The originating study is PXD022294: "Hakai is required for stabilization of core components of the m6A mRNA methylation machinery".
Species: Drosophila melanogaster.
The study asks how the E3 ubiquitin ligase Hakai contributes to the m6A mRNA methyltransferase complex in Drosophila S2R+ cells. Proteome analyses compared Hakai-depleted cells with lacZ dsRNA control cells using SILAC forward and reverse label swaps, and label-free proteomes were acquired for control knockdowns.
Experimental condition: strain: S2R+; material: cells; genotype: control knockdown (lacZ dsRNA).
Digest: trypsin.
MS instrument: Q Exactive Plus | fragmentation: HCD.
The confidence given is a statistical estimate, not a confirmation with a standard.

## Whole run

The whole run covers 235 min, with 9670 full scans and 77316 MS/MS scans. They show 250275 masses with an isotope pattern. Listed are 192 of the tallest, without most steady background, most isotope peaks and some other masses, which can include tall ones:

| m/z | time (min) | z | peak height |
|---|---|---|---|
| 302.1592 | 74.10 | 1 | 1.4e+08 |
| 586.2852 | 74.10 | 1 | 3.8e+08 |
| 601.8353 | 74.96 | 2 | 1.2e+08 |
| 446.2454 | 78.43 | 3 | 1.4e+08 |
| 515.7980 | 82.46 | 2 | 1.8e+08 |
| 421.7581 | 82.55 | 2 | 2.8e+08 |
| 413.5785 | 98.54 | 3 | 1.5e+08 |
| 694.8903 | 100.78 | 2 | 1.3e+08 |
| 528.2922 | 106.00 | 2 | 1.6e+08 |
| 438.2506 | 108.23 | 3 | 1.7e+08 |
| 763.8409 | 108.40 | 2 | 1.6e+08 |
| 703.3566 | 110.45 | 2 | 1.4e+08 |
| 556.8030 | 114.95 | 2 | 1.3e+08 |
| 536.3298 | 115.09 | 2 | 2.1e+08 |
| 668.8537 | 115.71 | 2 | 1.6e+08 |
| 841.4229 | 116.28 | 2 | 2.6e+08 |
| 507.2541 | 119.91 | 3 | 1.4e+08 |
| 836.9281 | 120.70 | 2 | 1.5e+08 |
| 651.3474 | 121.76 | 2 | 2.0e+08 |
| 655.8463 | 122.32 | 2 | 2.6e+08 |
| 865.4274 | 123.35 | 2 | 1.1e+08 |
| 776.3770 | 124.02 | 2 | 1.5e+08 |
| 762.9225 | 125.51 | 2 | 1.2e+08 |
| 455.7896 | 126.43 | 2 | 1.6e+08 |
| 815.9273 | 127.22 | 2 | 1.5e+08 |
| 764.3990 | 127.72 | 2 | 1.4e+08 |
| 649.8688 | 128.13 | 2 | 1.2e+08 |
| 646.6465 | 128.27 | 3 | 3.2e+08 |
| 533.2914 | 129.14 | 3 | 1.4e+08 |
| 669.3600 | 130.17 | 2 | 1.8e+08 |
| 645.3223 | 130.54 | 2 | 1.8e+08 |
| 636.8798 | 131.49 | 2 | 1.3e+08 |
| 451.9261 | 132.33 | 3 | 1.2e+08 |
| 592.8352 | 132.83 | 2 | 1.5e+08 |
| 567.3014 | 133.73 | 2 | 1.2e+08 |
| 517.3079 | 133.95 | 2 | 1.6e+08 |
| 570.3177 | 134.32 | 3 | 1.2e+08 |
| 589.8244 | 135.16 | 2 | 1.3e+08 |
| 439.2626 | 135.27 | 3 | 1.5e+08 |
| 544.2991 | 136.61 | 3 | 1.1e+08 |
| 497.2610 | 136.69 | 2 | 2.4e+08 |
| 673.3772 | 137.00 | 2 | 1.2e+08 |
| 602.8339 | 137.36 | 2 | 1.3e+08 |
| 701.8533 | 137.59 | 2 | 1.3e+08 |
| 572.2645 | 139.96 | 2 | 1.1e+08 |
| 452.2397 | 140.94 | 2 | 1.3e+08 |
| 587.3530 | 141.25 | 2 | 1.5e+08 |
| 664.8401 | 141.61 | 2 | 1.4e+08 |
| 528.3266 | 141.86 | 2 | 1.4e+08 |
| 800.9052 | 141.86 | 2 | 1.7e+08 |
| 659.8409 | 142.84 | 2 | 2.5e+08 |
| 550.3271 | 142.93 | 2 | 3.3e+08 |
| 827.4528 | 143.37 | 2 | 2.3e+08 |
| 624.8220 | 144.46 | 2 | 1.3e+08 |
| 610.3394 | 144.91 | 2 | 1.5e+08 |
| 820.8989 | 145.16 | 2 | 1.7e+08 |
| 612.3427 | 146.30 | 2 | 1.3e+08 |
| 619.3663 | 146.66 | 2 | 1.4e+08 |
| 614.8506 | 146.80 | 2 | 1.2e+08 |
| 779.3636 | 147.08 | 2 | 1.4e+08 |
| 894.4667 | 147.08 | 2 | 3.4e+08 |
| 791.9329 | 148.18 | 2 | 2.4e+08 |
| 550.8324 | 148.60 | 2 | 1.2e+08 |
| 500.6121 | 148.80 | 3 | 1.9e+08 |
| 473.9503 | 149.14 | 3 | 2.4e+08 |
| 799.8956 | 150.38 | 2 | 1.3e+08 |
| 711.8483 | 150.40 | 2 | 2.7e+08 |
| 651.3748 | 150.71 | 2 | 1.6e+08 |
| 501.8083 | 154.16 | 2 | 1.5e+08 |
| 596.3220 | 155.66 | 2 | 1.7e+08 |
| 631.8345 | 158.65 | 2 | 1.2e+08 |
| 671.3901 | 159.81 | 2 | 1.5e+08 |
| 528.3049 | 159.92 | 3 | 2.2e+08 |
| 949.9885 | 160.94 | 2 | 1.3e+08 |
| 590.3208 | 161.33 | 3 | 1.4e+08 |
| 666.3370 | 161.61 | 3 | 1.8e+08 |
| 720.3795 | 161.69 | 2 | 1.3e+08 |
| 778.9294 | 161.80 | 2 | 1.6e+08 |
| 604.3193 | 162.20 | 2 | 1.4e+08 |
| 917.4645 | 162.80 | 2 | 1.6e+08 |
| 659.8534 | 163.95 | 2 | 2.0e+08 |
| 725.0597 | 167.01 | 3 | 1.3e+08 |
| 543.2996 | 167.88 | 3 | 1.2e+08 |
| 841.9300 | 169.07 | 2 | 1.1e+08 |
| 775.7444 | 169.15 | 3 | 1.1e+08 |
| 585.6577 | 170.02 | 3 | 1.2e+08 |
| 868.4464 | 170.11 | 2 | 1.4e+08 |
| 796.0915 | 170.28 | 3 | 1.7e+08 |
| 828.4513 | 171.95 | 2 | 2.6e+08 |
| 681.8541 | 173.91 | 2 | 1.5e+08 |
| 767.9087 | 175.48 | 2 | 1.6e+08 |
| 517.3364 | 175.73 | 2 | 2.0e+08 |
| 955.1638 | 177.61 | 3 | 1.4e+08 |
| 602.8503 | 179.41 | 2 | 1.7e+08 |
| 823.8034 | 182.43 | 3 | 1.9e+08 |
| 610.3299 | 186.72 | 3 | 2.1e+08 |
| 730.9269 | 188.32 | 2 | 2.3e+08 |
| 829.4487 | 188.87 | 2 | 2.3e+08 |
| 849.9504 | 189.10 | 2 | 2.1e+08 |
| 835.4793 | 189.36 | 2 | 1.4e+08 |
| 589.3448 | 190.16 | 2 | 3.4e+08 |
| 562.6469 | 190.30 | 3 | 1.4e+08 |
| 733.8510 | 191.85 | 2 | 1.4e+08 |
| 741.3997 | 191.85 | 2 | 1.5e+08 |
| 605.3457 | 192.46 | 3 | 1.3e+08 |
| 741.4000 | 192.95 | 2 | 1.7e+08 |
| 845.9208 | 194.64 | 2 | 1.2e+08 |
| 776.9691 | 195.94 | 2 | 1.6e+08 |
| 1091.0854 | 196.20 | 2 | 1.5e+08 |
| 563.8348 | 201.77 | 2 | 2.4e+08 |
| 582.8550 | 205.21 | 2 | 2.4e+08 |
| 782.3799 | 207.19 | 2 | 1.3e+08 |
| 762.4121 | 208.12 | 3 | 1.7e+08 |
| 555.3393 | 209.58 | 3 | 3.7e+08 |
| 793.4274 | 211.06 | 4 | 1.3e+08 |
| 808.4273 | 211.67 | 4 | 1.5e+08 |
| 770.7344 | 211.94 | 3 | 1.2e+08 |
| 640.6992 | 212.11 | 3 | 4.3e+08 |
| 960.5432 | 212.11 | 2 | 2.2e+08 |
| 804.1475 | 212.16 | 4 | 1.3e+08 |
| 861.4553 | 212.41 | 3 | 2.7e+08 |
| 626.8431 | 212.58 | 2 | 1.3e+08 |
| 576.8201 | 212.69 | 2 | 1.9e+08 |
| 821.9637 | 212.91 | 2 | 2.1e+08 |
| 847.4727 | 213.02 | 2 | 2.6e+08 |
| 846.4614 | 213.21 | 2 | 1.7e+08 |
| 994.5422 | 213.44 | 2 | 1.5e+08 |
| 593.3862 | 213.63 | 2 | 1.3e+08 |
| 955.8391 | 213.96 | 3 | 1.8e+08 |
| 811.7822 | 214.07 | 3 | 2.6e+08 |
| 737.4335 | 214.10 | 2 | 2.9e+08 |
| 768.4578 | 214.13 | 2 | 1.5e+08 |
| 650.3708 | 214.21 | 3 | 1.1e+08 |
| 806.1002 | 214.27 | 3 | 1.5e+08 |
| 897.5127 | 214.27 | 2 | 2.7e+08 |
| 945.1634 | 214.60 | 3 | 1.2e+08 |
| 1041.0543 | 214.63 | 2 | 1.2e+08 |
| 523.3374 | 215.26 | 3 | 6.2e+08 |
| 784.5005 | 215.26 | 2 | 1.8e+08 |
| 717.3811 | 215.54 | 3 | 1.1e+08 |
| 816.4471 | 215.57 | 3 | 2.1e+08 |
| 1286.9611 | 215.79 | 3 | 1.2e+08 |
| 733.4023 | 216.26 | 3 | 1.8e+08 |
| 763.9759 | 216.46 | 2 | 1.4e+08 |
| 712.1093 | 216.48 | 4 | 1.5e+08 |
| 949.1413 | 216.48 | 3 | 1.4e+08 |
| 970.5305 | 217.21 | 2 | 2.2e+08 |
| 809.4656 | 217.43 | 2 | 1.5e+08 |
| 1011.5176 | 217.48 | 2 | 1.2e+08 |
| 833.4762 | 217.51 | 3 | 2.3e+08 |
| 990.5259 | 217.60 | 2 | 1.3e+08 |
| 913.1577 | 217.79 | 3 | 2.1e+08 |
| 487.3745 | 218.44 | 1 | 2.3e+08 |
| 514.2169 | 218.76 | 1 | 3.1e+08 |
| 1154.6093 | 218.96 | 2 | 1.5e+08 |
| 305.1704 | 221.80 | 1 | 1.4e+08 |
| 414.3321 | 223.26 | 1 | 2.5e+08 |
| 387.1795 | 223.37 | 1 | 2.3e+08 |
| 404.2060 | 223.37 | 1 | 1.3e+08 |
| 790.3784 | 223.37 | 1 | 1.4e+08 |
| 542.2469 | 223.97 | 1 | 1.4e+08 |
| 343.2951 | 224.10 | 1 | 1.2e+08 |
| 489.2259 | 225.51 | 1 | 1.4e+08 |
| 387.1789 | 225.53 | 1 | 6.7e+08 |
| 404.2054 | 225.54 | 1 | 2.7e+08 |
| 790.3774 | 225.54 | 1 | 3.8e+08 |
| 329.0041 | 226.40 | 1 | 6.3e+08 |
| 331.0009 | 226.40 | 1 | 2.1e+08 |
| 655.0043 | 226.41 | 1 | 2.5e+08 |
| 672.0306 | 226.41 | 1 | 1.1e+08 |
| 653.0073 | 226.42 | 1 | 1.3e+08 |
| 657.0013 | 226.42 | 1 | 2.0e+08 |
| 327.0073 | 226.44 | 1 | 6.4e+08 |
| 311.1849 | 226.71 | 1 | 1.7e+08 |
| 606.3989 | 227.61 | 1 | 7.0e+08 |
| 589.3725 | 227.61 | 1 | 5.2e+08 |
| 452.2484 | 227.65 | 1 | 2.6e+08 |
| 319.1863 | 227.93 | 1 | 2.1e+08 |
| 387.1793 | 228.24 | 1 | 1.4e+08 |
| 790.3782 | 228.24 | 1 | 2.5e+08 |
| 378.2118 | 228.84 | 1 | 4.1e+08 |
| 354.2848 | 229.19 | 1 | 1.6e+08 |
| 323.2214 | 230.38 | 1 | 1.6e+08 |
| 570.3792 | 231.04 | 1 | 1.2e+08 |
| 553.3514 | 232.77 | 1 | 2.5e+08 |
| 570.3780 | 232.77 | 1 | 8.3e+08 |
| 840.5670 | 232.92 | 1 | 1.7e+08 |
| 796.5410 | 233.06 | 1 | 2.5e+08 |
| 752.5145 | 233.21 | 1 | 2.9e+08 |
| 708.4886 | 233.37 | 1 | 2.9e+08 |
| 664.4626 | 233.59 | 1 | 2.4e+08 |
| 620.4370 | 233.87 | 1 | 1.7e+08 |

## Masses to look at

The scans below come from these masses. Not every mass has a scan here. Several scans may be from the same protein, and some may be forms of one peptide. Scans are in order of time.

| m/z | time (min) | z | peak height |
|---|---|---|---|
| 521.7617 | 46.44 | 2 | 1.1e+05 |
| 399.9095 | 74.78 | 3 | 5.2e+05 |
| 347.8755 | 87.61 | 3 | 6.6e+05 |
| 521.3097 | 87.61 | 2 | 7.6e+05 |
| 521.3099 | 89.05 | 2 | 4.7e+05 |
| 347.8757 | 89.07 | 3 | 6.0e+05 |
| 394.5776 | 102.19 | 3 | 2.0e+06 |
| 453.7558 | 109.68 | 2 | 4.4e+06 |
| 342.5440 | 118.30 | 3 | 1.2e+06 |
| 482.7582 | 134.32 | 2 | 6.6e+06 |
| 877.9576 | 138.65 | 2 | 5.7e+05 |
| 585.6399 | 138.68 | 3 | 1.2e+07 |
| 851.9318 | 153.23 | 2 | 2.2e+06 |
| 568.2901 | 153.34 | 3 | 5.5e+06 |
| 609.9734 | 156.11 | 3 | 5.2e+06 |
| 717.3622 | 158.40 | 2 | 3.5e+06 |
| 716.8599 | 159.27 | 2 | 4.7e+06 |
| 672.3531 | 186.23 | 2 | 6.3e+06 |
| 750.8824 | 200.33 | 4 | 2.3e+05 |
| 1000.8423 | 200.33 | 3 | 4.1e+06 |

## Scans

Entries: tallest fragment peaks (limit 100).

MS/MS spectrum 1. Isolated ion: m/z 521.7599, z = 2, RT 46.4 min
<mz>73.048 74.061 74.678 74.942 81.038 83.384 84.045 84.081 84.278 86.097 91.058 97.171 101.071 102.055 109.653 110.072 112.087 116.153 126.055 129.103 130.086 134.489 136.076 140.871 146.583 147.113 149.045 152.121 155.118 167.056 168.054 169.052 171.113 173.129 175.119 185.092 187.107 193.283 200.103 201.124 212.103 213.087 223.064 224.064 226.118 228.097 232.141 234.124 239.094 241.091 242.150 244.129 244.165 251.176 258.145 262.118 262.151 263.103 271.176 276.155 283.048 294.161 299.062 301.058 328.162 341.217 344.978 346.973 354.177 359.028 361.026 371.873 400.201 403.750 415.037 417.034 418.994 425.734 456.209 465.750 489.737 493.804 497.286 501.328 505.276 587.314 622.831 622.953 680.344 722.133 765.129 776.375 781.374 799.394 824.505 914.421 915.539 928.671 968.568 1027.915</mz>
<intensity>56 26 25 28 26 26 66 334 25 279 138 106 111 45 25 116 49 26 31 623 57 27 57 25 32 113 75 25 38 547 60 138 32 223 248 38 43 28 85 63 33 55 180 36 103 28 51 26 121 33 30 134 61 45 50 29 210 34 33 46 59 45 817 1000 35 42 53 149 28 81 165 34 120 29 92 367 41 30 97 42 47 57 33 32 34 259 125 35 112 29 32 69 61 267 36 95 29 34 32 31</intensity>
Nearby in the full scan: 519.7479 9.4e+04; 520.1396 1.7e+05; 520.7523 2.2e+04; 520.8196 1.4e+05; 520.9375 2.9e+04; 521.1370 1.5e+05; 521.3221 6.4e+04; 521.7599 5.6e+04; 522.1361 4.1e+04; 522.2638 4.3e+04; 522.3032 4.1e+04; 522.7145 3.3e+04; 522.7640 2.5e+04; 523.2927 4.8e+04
Best hit: KDPDPLDSR
Confidence in the match: secure, 98%
Lower-ranked matches: none
Protein: Protein mahjong (mahj, Q9W2F2)
Peaks accounted for: y1 (175.119); y2 (262.151); y5 (587.314); y5²⁺ (294.161); y7 (799.394); y7²⁺ (400.201); y8 (914.421); b2 (244.129); b4 (456.209); b7 (781.374); b2-H2O (226.118); immonium K-NH3 (84.081); immonium L/I (86.097); immonium R-NH3 (112.087)

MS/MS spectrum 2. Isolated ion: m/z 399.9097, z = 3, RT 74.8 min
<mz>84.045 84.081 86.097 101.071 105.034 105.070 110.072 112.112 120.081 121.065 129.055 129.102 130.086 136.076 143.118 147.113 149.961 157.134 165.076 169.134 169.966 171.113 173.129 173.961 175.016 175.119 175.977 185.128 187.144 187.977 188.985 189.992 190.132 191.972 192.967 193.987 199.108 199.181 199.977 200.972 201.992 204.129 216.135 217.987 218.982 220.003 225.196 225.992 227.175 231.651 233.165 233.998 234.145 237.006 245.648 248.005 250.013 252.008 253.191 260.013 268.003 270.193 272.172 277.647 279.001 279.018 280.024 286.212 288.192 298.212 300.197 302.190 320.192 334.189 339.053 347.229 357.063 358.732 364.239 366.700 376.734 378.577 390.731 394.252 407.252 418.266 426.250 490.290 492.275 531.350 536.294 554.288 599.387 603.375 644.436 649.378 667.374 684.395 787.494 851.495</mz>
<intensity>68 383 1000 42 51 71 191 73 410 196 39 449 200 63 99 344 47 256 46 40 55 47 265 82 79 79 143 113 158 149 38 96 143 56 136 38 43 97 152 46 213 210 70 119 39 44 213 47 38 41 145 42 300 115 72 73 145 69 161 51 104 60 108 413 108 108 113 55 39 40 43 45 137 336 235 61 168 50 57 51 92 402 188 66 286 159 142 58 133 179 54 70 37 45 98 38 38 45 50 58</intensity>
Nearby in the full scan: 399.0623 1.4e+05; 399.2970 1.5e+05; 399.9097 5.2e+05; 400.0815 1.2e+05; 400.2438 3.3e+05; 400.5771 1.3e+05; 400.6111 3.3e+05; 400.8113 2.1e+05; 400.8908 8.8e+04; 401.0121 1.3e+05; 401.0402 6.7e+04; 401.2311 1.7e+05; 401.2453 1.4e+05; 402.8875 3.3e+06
Best hit: RLHM(ox)LLAISK
Confidence in the match: secure, 99%
Lower-ranked matches: none
Protein: Protein mahjong (mahj, Q9W2F2)
Peaks accounted for: y1 (147.113); y2 (234.145); y3 (347.229); y4 (418.266); y5 (531.350); y6 (644.436); b2 (270.193); b3 (407.252); b3²⁺ (204.129); b4 (554.288); b4²⁺ (277.647); b5 (667.374); b5²⁺ (334.189); b6²⁺ (390.731); b7 (851.495); b7²⁺ (426.250); y1-H2O (129.102); y1-NH3 (130.086); y2-H2O (216.135); b4-CH4SO (490.290); b5-CH4SO (603.375); b7-CH4SO (787.494); prec-CH4SO³⁺ (378.577); int. LLA (298.212); immonium K-NH3 (84.081); immonium L/I (86.097); immonium H (110.072)

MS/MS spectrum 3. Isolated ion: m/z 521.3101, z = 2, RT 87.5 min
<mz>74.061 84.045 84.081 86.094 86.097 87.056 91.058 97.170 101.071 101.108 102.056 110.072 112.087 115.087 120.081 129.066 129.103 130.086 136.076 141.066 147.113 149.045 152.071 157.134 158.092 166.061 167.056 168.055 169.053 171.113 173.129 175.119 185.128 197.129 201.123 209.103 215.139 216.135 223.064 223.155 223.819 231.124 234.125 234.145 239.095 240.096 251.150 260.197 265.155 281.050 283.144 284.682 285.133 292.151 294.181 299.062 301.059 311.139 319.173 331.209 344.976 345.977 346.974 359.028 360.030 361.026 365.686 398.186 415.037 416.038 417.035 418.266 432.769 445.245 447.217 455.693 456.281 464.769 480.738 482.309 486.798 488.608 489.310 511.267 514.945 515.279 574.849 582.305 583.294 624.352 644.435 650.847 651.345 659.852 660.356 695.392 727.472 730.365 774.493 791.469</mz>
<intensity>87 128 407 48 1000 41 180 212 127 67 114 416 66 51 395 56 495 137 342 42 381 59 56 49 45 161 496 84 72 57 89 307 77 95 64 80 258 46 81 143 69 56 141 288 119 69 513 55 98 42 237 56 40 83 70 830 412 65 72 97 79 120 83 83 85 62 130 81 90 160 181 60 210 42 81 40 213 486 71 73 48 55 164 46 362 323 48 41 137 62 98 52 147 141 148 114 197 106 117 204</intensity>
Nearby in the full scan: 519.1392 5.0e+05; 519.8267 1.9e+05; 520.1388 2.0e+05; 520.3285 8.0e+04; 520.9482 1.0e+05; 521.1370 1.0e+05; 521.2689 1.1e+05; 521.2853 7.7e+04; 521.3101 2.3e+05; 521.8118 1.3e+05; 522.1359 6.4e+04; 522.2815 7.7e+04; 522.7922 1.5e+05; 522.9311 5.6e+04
Relative to scan 2, this peptide measures about 156.10 Da lighter. Shared peaks include scan 2's y1, y2, y4 and y6. Moved by the same mass: scan 2's b3 to 251.150 (b2 here), b4 to 398.186 (b3 here), b5 to 511.267 (b4 here), b7 to 695.392 (b6 here).
Best hit: LHM(ox)LLAISK
Confidence in the match: secure, 99%
Lower-ranked matches: none
Protein: Protein mahjong (mahj, Q9W2F2)
Peaks accounted for: y1 (147.113); y2 (234.145); y4 (418.266); y6 (644.435); y7 (791.469); y8²⁺ (464.769); b2 (251.150); b3 (398.186); b4 (511.267); b5 (624.352); b6 (695.392); y1-H2O (129.103); y1-NH3 (130.086); y2-H2O (216.135); y4-NH3²⁺ (201.123); y7-CH4SO (727.472); y8-CH4SO²⁺ (432.769); a2 (223.155); prec-CH4SO²⁺ (489.310); immonium K-NH3 (84.081); immonium L/I (86.097); immonium K (101.108); immonium H (110.072)

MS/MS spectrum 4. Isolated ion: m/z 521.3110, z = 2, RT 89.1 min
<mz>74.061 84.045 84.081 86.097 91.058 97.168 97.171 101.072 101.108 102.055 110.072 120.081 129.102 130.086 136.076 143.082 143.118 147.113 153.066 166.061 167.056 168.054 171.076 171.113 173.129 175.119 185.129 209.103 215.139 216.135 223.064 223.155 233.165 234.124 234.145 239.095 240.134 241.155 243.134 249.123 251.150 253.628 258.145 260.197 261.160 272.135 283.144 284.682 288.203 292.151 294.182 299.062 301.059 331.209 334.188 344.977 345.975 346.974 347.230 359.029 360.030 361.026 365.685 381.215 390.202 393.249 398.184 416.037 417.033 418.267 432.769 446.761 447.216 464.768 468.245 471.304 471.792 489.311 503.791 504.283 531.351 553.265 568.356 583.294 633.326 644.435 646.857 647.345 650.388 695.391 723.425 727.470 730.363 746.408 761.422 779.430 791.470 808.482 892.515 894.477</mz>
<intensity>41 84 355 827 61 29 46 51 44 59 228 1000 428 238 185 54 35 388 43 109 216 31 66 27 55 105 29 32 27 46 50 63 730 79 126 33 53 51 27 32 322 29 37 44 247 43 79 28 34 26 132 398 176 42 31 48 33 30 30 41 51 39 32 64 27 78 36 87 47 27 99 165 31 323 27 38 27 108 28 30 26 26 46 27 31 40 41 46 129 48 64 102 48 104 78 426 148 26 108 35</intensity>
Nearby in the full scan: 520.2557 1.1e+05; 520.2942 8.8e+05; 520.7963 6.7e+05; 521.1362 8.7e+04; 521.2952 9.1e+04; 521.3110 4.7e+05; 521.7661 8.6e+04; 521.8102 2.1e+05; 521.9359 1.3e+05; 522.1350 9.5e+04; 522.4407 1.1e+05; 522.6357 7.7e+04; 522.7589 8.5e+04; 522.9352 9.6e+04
Same precursor as scan 3, but 2 min later. Shared peaks include scan 3's b3, b6, y1, y2, y4, y6, y7 and y8²⁺.
Best hit: LHM(ox)LLAISK
Confidence in the match: secure, 99%
Lower-ranked matches: none
Protein: Protein mahjong (mahj, Q9W2F2)
Peaks accounted for: y1 (147.113); y2 (234.145); y3 (347.230); y4 (418.267); y5 (531.351); y6 (644.435); y7 (791.470); y8²⁺ (464.768); b2 (251.150); b3 (398.184); b6 (695.391); b7 (808.482); y1-H2O (129.102); y1-NH3 (130.086); y2-H2O (216.135); y7-CH4SO (727.470); y8-CH4SO²⁺ (432.769); b3-CH4SO (334.188); a2 (223.155); prec-CH4SO²⁺ (489.311); immonium K-NH3 (84.081); immonium L/I (86.097); immonium K (101.108); immonium H (110.072)

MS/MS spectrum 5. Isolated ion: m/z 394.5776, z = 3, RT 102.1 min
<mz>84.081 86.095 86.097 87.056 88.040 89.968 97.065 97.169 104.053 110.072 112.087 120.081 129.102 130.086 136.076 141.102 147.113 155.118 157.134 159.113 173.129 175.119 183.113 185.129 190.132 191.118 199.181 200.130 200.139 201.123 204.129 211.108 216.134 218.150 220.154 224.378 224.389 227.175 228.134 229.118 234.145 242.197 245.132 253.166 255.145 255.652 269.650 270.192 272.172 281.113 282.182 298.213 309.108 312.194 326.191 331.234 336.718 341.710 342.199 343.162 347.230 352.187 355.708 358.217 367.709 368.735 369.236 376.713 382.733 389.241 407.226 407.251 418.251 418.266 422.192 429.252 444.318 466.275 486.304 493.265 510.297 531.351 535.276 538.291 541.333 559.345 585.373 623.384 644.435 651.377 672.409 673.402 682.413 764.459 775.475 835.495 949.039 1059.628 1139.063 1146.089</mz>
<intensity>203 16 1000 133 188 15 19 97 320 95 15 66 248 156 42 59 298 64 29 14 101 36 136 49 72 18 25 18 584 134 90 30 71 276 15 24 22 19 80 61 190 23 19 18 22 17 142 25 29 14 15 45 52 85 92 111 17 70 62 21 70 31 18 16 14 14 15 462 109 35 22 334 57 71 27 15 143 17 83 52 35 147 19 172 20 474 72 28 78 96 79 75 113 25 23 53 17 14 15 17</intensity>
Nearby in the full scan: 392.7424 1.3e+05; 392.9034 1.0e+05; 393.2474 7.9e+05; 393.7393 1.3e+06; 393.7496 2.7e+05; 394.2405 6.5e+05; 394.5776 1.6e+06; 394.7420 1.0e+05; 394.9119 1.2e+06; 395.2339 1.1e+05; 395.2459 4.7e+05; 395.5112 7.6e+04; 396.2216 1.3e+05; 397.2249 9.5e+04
Against scan 2, the neutral mass is about 16.00 Da lighter. Shared peaks include scan 2's b3, b3²⁺, y1, y2, y3, y4, y5 and y6. Moved by the same mass, divided by the ion's charge: that scan's b4 to 538.291, b4²⁺ to 269.650, b5 to 651.377, b5²⁺ to 326.191, b6²⁺ to 382.733.
Best hit: RLHMLLAISK
Confidence in the match: secure, 99%
Lower-ranked matches: none
Protein: Protein mahjong (mahj, Q9W2F2)
Peaks accounted for: y1 (147.113); y2 (234.145); y3 (347.230); y4 (418.266); y5 (531.351); y6 (644.435); y7 (775.475); b2 (270.192); b3 (407.251); b3²⁺ (204.129); b4 (538.291); b4²⁺ (269.650); b5 (651.377); b5²⁺ (326.191); b6 (764.459); b6²⁺ (382.733); b7 (835.495); b7²⁺ (418.251); y1-H2O (129.102); y1-NH3 (130.086); y2-H2O (216.134); y4-NH3²⁺ (201.123); b2-NH3 (253.166); b3-H2O (389.241); a2 (242.197); a4 (510.297); a5 (623.384); int. LA-CO (157.134); int. LA (185.129); int. LL-CO (199.181); int. LL (227.175); int. ML (245.132); int. LLA (298.213); int. MLL (358.217); int. MLLA (429.252); immonium K-NH3 (84.081); immonium L/I (86.097); immonium M (104.053); immonium H (110.072); immonium R-NH3 (112.087)

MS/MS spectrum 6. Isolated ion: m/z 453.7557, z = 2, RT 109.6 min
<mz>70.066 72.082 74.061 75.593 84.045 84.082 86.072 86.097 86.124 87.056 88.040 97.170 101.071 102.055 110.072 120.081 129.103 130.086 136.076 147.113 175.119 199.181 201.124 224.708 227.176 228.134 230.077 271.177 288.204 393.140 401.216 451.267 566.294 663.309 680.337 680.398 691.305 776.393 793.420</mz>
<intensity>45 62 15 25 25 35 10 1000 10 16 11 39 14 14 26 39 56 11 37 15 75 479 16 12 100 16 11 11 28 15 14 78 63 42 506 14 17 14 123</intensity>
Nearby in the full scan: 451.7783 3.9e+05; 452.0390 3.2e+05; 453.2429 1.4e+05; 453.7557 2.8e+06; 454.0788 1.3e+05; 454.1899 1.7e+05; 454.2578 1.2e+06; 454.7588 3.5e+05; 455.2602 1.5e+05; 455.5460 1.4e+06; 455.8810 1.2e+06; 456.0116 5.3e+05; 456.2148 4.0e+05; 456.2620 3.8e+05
Best hit: LLNDYLR
Confidence in the match: secure, 98%
Lower-ranked matches: none
Protein: Protein mahjong (mahj, Q9W2F2) (or a close relative)
Peaks accounted for: y1 (175.119); y2 (288.204); y3 (451.267); y4 (566.294); y5 (680.337); y6 (793.420); b2 (227.176); y2-NH3 (271.177); y5-NH3 (663.309); y6-NH3 (776.393); a2 (199.181); int. LN (228.134); int. ND (230.077); int. NDY (393.140); immonium L/I (86.097); immonium N (87.056); immonium D (88.040); immonium Y (136.076)

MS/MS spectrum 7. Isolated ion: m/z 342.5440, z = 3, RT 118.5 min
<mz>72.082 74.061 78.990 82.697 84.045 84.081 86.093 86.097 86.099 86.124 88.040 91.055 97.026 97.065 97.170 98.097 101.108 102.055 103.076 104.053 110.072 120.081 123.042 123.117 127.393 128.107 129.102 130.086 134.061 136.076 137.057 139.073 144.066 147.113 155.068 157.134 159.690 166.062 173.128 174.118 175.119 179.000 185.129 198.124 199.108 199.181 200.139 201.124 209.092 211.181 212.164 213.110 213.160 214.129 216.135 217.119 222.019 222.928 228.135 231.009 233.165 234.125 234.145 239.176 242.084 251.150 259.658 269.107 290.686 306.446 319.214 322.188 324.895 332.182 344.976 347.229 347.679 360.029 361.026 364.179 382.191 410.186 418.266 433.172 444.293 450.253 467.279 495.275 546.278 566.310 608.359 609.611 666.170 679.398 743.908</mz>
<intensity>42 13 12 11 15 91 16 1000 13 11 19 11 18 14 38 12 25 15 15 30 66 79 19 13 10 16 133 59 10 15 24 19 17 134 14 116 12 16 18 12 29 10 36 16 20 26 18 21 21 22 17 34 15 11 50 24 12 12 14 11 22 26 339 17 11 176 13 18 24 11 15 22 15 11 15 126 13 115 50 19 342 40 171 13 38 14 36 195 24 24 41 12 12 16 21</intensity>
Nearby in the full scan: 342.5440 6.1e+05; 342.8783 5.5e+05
Compared with scan 3, this peptide measures about 16.00 Da lighter. Recurring here: that scan's b2, y1, y2 and y4. Shifted by that mass: scan 3's b3 to 382.191, b4 to 495.275, b5 to 608.359, b6 to 679.398.
Best hit: LHMLLAISK
Confidence in the match: secure, 99%
Lower-ranked matches: none
Protein: Protein mahjong (mahj, Q9W2F2)
Peaks accounted for: y1 (147.113); y1²⁺ (74.061); y2 (234.145); y3 (347.229); y3²⁺ (174.118); y4 (418.266); b2 (251.150); b3 (382.191); b4 (495.275); b5 (608.359); b6 (679.398); y1-H2O (129.102); y1-NH3 (130.086); y2-H2O (216.135); y2-NH3 (217.119); y4-NH3²⁺ (201.124); b3-H2O (364.179); a4 (467.279); int. LA-CO (157.134); int. LA (185.129); int. HM (269.107); immonium K-NH3 (84.081); immonium L/I (86.097); immonium K (101.108); immonium M (104.053); immonium H (110.072)

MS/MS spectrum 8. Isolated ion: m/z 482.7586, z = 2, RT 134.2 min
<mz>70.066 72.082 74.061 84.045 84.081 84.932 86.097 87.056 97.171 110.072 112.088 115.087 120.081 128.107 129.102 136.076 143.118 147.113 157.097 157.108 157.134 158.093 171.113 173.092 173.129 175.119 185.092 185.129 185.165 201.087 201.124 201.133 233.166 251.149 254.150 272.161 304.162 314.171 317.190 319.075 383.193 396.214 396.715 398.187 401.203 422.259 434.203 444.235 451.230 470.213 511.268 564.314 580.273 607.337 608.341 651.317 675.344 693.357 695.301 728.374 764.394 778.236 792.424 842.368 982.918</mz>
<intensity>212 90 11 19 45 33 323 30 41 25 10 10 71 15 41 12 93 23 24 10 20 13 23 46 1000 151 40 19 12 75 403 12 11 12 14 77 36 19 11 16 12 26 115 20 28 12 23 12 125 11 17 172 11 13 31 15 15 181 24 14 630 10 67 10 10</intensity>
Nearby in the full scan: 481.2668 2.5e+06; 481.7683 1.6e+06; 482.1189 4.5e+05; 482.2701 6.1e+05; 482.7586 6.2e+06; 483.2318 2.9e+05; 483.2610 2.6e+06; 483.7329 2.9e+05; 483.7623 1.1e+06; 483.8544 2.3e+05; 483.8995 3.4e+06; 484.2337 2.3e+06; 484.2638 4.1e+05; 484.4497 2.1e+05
Best hit: SLAEIFER
Confidence in the match: secure, 99%
Lower-ranked matches: none
Protein: Protein mahjong (mahj, Q9W2F2)
Peaks accounted for: y1 (175.119); y2 (304.162); y3 (451.230); y4 (564.314); y5 (693.357); y6 (764.394); b2 (201.124); b3 (272.161); b4 (401.203); y1-H2O (157.108); y1-NH3 (158.093); y3-NH3 (434.203); y5-H2O (675.344); b3-H2O (254.150); b4-H2O (383.193); a2 (173.129); int. LA-CO (157.134); int. AE-CO (173.092); int. LA (185.129); int. AE (201.087); int. LAE (314.171); immonium E-H2O (84.045); immonium L/I (86.097); immonium R-NH3 (112.088); immonium F (120.081)

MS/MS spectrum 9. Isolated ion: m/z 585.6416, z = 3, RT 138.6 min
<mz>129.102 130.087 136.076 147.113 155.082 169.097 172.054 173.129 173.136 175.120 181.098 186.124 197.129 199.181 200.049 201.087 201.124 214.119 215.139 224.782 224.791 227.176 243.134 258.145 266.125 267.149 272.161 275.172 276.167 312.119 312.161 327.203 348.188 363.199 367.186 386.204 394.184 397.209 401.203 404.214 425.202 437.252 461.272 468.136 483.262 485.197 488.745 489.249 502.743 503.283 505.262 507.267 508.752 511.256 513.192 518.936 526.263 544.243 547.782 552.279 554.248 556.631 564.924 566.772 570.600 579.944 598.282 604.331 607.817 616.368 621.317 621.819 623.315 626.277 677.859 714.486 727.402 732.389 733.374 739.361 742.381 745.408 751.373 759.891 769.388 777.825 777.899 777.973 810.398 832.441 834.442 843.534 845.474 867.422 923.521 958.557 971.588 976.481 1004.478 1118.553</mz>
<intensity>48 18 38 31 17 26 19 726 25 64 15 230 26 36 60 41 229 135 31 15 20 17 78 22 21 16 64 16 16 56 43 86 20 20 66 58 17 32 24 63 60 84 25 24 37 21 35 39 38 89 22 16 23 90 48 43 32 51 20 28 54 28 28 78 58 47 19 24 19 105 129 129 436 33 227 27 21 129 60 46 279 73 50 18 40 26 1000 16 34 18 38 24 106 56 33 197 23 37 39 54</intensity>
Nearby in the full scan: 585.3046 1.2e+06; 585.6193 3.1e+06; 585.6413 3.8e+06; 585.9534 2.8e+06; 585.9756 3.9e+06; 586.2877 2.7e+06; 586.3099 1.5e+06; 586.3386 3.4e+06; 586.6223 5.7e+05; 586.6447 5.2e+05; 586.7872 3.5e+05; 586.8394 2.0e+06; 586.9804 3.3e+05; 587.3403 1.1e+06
Relative to scan 8, the neutral mass is about 790.40 Da heavier. Shared peaks include that scan's b2, b3, b4 and y1.
Best hit: SLAEIFEREKDVYR
Confidence in the match: secure, 99%
Lower-ranked matches: none
Protein: Protein mahjong (mahj, Q9W2F2)
Peaks accounted for: y1 (175.120); y3 (437.252); y4 (552.279); y7²⁺ (483.262); y8²⁺ (547.782); y9²⁺ (621.317); y10²⁺ (677.859); y11²⁺ (742.381); y12²⁺ (777.899); y12³⁺ (518.936); y13²⁺ (834.442); y13³⁺ (556.631); b2 (201.124); b3 (272.161); b4 (401.203); y11-H2O²⁺ (733.374); y12-NH3²⁺ (769.388); a2 (173.129); int. AE (201.087); int. EI-CO (215.139); int. EI (243.134); int. EK (258.145); immonium Y (136.076); y9²⁺ M+1 (621.819)
Likely interfering peptide: C(nem)FHLLAGHQPYSTR (3+), giving y2 (276.167); y3 (363.199); b3 (513.192); y4 (526.263); y5 (623.315); b4 (626.277); b5 (739.361); y6 (751.373); b6 (810.398); b7 (867.422); b8 (1004.478)

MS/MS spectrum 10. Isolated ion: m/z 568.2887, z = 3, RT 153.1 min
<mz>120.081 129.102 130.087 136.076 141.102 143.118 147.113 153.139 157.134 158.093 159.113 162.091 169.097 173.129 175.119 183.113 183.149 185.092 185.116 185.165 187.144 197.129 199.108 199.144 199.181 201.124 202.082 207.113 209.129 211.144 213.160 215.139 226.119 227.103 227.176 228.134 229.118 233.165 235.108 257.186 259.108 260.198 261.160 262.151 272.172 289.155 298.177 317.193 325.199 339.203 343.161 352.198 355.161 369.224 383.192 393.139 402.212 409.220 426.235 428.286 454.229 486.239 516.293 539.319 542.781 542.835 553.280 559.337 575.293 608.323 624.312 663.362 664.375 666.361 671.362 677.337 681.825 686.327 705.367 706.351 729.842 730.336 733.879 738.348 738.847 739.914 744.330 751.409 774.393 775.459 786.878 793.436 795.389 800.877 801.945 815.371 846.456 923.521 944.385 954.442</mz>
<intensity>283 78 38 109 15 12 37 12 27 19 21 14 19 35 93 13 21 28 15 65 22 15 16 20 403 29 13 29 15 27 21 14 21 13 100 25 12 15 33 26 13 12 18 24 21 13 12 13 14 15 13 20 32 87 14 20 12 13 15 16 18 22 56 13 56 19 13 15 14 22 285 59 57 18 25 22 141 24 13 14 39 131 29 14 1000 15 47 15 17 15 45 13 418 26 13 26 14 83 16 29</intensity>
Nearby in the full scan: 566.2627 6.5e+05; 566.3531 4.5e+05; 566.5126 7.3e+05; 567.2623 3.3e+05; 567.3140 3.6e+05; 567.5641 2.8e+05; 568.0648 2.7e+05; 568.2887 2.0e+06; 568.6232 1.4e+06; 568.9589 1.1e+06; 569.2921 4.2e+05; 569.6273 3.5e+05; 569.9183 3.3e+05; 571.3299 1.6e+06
Best hit: LLNDYLRENYFSR
Confidence in the match: secure, 99%
Lower-ranked matches: none
Protein: Protein mahjong (mahj, Q9W2F2)
Peaks accounted for: y1 (175.119); y2 (262.151); y3 (409.220); y5 (686.327); y6 (815.371); y7²⁺ (486.239); y8²⁺ (542.781); y9²⁺ (624.312); y10²⁺ (681.825); y11²⁺ (738.847); y12²⁺ (795.389); b2 (227.176); y1-NH3 (158.093); y7-NH3 (954.442); y11-H2O²⁺ (729.842); y11-NH3²⁺ (730.336); y12-NH3²⁺ (786.878); a2 (199.181); int. FS-CO (207.113); int. LN (228.134); int. FS (235.108); int. LND (343.161); int. NDY (393.139); immonium F (120.081); immonium Y (136.076)

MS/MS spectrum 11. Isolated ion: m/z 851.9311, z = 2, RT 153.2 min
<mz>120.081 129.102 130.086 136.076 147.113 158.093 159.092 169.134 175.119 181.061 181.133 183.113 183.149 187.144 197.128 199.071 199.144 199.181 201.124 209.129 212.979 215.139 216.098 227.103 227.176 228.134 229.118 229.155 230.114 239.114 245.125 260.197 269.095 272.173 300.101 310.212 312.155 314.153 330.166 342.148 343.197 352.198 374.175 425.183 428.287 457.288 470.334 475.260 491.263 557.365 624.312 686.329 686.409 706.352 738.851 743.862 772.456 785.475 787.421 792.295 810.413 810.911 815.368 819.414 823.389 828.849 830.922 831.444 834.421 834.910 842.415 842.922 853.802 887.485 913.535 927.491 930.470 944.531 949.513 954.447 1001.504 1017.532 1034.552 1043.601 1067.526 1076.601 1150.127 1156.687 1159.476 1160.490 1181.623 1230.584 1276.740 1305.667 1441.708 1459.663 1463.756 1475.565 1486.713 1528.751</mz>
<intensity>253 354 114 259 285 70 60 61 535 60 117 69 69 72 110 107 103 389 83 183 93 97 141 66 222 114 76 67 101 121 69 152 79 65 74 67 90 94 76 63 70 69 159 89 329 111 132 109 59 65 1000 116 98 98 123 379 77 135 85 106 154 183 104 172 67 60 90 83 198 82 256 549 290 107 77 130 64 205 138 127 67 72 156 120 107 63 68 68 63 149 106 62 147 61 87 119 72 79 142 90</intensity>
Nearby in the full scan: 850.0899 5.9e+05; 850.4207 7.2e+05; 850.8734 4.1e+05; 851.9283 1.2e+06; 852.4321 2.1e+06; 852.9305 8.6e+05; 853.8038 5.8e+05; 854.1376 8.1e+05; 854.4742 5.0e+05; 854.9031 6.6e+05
Same neutral mass as scan 10, at another charge and at about the same time. Recurring here: scan 10's b2, y1, y5, y6, y9²⁺ and y11²⁺.
Best hit: LLNDYLRENYFSR
Confidence in the match: secure, 99%
Lower-ranked matches: none
Protein: Protein mahjong (mahj, Q9W2F2)
Peaks accounted for: y1 (175.119); y5 (686.329); y6 (815.368); y9²⁺ (624.312); y11²⁺ (738.851); b2 (227.176); b8 (1017.532); b11 (1441.708); b12 (1528.751); y1-NH3 (158.093); y2-NH3 (245.125); y7-NH3 (954.447); y8-NH3 (1067.526); y9-NH3 (1230.584); y11-NH3 (1459.663); a2 (199.181); prec-H2O²⁺ (842.922); int. NYF (425.183); immonium F (120.081); immonium Y (136.076)

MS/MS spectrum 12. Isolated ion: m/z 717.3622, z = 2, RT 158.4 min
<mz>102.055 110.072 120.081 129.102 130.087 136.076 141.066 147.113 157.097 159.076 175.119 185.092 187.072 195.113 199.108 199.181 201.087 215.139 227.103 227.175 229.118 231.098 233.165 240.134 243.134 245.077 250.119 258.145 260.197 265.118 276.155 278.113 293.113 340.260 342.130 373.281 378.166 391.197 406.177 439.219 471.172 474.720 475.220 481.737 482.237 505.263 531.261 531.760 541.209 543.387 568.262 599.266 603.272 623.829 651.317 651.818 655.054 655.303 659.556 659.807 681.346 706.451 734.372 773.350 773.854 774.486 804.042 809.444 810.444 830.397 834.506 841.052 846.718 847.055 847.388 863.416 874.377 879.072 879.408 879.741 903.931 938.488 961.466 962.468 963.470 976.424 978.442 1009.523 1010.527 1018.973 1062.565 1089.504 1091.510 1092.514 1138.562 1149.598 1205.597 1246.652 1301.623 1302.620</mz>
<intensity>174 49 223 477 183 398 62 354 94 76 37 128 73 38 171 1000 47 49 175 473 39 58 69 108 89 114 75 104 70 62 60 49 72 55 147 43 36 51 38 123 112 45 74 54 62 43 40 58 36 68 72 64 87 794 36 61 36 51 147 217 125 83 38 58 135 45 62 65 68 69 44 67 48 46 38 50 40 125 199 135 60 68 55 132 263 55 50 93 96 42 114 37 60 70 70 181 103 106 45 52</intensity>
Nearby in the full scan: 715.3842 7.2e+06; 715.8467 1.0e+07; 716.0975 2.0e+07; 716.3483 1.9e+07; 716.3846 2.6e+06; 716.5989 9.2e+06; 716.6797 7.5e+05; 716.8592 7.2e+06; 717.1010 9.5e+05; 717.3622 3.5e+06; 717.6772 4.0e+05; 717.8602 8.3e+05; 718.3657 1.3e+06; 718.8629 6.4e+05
Best hit: ADPSC(nem)QYGLLLK selected as M+1
Confidence in the match: secure, 99%
Lower-ranked matches: none
Protein: Protein mahjong (mahj, Q9W2F2)
Peaks accounted for: y1 (147.113); y2 (260.197); y3 (373.281); y5 (543.387); y6 (706.451); y7 (834.506); y8 (1062.565); y9 (1149.598); y10 (1246.652); y10²⁺ (623.829); y11²⁺ (681.346); b2 (187.072); y1-H2O (129.102); y1-NH3 (130.087); a2 (159.076); int. LLL (340.260); int. PSC(nem)Q (541.209); immonium Y (136.076)

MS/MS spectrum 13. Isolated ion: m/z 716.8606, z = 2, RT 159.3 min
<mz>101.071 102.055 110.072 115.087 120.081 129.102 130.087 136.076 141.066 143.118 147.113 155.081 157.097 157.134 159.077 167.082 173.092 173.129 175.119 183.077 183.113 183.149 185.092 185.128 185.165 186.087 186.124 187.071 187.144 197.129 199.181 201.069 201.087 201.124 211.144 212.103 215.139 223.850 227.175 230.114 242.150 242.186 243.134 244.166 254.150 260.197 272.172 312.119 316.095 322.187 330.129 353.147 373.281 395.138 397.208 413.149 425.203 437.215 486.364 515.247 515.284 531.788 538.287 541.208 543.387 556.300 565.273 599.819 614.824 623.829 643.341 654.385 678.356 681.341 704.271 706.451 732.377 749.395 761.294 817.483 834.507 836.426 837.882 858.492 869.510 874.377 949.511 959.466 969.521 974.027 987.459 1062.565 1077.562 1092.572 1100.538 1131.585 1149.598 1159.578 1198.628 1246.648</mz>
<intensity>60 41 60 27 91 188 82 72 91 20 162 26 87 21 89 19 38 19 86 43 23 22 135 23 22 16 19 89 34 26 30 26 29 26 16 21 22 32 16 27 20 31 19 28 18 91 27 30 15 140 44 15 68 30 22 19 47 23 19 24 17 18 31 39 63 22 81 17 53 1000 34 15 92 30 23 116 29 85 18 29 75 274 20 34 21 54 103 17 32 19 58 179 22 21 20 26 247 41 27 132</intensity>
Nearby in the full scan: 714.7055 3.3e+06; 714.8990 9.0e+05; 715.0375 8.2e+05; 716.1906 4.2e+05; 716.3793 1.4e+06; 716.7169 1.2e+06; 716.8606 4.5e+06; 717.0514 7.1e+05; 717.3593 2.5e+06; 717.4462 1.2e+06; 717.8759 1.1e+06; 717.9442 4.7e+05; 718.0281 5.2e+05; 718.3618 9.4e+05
Best hit: ADPSC(nem)QYGLLLK
Confidence in the match: secure, 99%
Lower-ranked matches: none
Protein: Protein mahjong (mahj, Q9W2F2)
Peaks accounted for: y1 (147.113); y2 (260.197); y3 (373.281); y4 (486.364); y5 (543.387); y6 (706.451); y7 (834.507); y8 (1062.565); y8²⁺ (531.788); y9 (1149.598); y10 (1246.648); y10²⁺ (623.829); y11²⁺ (681.341); b2 (187.071); y1-H2O (129.102); y1-NH3 (130.087); y2-H2O (242.186); y7-NH3 (817.483); y9-H2O (1131.585); y10-H2O²⁺ (614.824); b4-H2O (353.147); a2 (159.077); int. PS-CO (157.097); int. PS-H2O (167.082); int. PS (185.092); int. LL-CO (199.181); int. LL (227.175); int. SC(nem) (316.095); int. PSC(nem)-H2O (395.138); int. PSC(nem) (413.149); int. PSC(nem)Q (541.208); int. PSC(nem)QY (704.271); int. PSC(nem)QYG (761.294); immonium Q (101.071); immonium Y (136.076)

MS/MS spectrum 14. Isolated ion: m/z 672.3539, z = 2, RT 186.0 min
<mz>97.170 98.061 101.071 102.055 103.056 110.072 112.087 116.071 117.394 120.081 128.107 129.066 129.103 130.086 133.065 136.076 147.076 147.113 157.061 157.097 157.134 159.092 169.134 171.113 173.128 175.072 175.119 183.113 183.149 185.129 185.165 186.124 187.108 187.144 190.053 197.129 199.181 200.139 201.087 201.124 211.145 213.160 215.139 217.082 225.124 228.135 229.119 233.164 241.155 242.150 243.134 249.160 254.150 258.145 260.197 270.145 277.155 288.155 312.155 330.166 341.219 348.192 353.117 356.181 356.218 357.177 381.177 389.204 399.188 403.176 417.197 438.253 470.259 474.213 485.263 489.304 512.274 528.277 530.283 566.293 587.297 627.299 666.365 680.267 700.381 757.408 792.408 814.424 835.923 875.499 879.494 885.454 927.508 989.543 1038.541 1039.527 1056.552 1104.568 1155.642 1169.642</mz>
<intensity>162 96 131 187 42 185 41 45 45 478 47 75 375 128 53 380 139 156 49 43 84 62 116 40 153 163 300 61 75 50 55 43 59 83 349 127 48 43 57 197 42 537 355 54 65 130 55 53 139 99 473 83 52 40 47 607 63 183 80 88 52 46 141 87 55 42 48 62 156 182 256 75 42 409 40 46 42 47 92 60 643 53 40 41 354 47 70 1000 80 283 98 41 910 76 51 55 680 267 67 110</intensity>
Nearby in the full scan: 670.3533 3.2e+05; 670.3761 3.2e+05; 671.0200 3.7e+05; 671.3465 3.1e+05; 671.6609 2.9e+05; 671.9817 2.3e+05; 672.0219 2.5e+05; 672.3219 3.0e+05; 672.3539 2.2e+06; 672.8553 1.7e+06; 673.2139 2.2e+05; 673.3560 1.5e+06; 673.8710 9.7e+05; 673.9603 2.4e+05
Best hit: SSLELNILAC(nem)R
Confidence in the match: secure, 99%
Lower-ranked matches: none
Protein: Protein mahjong (mahj, Q9W2F2)
Peaks accounted for: y1 (175.119); y2 (403.176); y3 (474.213); y4 (587.297); y5 (700.381); y6 (814.424); y7 (927.508); y8 (1056.552); y9 (1169.642); b2 (175.072); b3 (288.155); b4 (417.197); b5 (530.283); b7 (757.408); y8-H2O (1038.541); y8-NH3 (1039.527); b2-H2O (157.061); b3-H2O (270.145); b4-H2O (399.188); b5-H2O (512.274); b6-NH3 (627.299); a2 (147.076); a4 (389.204); int. LA-CO (157.134); int. SL-CO (173.128); int. SL-H2O (183.113); int. LA (185.129); int. LN-CO (200.139); int. SL (201.124); int. LE-CO (215.139); int. LE-H2O (225.124); int. LN (228.135); int. LE (243.134); int. SLE-H2O (312.155); int. SLE (330.166); int. LNI (341.219); int. LEL (356.218); int. ELN (357.177); int. LELN (470.259); immonium E (102.055); immonium R-NH3 (112.087)

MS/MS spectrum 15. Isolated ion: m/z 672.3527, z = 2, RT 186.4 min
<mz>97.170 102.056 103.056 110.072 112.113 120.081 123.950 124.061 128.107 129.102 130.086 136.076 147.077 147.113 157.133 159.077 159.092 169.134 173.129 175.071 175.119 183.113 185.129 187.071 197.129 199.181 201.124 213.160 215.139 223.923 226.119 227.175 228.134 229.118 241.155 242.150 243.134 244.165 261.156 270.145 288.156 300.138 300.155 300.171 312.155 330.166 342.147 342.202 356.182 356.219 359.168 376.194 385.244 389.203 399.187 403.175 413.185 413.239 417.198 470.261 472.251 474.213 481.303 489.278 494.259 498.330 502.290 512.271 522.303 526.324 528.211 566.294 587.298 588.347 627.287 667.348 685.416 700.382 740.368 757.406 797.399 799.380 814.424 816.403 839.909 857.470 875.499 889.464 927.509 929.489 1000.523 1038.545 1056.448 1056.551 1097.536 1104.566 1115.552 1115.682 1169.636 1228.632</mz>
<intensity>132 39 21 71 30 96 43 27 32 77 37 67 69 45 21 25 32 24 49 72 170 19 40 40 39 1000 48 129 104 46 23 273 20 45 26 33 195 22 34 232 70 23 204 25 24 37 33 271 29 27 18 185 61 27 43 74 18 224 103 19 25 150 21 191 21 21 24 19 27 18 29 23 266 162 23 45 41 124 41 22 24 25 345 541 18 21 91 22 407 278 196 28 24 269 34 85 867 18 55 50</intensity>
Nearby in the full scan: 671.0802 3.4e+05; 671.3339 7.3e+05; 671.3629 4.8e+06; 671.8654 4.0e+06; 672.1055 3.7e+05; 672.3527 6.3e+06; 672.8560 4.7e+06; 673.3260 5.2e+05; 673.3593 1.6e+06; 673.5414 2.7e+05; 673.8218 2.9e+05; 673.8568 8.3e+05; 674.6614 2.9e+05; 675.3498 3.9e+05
Same precursor as scan 14 and at about the same time. The peaks in common include that scan's y2, y3, y4, y5, y6, y7, y8 and y9.
Best hit: SSLELNILAC(nem)R
Confidence in the match: secure, 99%
Lower-ranked matches: none
Protein: Protein mahjong (mahj, Q9W2F2)
Peaks accounted for: y1 (175.119); y2 (403.175); y3 (474.213); y4 (587.298); y5 (700.382); y6 (814.424); y7 (927.509); y8 (1056.551); y9 (1169.636); b2 (175.071); b3 (288.156); b4 (417.198); b7 (757.406); y6-NH3 (797.399); y8-H2O (1038.545); b3-H2O (270.145); b4-H2O (399.187); b5-H2O (512.271); a2 (147.077); a4 (389.203); int. SLE-H2O (312.155); int. SLE (330.166); int. LEL (356.219); int. LAC(nem) (413.185); int. LELN (470.261); immonium E (102.056)
Likely interfering peptide: LIDALC(nem)VLSNR (2+), giving b2 (227.175); b3 (342.202); y3 (376.194); b4 (413.239); y4 (489.278); b5 (526.324); y5 (588.347); y6 (816.403); y7 (929.489); y8 (1000.523); y9 (1115.552); y10 (1228.632)

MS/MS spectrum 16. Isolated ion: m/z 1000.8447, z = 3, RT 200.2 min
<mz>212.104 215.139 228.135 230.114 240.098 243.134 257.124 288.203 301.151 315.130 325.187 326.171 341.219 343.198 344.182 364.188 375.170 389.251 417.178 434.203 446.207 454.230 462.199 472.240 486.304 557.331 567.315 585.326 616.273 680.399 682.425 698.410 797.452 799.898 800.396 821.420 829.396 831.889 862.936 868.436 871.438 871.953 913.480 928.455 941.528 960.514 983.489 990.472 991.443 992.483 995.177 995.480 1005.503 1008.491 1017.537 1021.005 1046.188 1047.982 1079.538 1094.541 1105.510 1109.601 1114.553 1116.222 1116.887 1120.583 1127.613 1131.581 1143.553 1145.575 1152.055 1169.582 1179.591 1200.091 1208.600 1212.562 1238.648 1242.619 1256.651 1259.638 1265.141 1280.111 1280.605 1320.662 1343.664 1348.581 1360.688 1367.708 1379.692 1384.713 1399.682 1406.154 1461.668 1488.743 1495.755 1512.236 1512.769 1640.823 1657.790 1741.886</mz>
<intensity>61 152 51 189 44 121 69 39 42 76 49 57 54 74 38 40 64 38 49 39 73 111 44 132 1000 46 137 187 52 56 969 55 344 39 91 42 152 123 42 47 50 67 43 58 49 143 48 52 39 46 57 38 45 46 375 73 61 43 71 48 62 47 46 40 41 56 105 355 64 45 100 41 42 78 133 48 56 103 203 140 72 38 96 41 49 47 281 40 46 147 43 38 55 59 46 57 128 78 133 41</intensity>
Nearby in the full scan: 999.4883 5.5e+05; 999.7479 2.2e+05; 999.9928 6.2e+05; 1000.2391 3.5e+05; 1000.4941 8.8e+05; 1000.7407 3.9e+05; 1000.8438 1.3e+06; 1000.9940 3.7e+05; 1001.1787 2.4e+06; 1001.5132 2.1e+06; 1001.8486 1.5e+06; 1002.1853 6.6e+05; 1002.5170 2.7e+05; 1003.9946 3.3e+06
Best hit: ELTQIIDKWEQQQTQNGYDPVPTLR
Confidence in the match: secure, 99%
Lower-ranked matches: none
Protein: Protein mahjong (mahj, Q9W2F2)
Peaks accounted for: y2 (288.203); y3 (389.251); y4 (486.304); y6 (682.425); y7 (797.452); y8 (960.514); y9 (1017.537); y10 (1131.581); y11 (1259.638); y12 (1360.688); y13 (1488.743); y18²⁺ (1094.541); y19²⁺ (1152.055); y20²⁺ (1208.600); y21²⁺ (1265.141); y23²⁺ (1379.692); b2 (243.134); b3 (344.182); b4 (472.240); b5 (585.326); b6 (698.410); b8 (941.528); b9 (1127.613); b10 (1256.651); b11 (1384.713); b12 (1512.769); b13 (1640.823); b14 (1741.886); b14²⁺ (871.438); b17²⁺ (1021.005); y10-NH3 (1114.553); y11-NH3 (1242.619); y12-NH3 (1343.664); y14-H2O²⁺ (799.898); y14-NH3²⁺ (800.396); y16-H2O²⁺ (928.455); y19-NH3²⁺ (1143.553); y20-NH3²⁺ (1200.091); y22-NH3²⁺ (1320.662); b3-H2O (326.171); b4-H2O (454.230); b5-H2O (567.315); b6-H2O (680.399); b9-H2O (1109.601); b10-H2O (1238.648); b12-NH3 (1495.755); b14-NH3²⁺ (862.936); b16-H2O²⁺ (983.489); a2 (215.139); a5 (557.331); int. TQ-H2O (212.104); int. TQ (230.114); int. QQ (257.124); int. LTQ-H2O (325.187); int. LTQ (343.198)
Likely interfering peptide: GAADFTAQVIVLNHPGQIANGYTPVLDC(nem)HTAHIAC(nem)K (4+), giving b4 (315.130); y2 (375.170); y3 (446.207); b5 (462.199); y7 (868.436); y10 (1348.581); y11 (1461.668); y13 (1657.790)

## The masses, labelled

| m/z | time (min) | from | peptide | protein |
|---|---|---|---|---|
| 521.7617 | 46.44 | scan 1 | KDPDPLDSR | mahj |
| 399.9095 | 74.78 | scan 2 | RLHM(ox)LLAISK | mahj |
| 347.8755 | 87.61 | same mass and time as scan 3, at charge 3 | LHM(ox)LLAISK | mahj |
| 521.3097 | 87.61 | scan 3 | LHM(ox)LLAISK | mahj |
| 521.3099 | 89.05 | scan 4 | LHM(ox)LLAISK | mahj |
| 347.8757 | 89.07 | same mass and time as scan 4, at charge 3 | LHM(ox)LLAISK | mahj |
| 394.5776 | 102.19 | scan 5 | RLHMLLAISK | mahj |
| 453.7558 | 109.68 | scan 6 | LLNDYLR | mahj (or a close relative) |
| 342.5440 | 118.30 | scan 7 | LHMLLAISK | mahj |
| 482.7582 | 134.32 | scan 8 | SLAEIFER | mahj |
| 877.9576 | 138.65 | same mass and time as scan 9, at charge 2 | SLAEIFEREKDVYR | mahj |
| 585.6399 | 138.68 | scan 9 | SLAEIFEREKDVYR | mahj |
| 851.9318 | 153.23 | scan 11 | LLNDYLRENYFSR | mahj |
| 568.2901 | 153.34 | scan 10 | LLNDYLRENYFSR | mahj |
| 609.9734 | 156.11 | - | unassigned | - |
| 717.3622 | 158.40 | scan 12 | ADPSC(nem)QYGLLLK selected as M+1 | mahj |
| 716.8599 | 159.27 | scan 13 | ADPSC(nem)QYGLLLK | mahj |
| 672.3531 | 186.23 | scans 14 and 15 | SSLELNILAC(nem)R | mahj |
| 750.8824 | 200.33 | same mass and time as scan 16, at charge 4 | ELTQIIDKWEQQQTQNGYDPVPTLR | mahj |
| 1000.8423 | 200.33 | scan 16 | ELTQIIDKWEQQQTQNGYDPVPTLR | mahj |

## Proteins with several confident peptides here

- Scans 1, 2, 3, 4, 5, 6, 7, 8, 9, 10, 11, 12, 13, 14, 15 and 16: 10 peptides of Protein mahjong (mahj, Q9W2F2). These scans cover residues 112-150, 152-160, 165-176, 188-200, 206-216 and 289-298 of its 1544 residues. 1 of the peptides could also come from a close relative.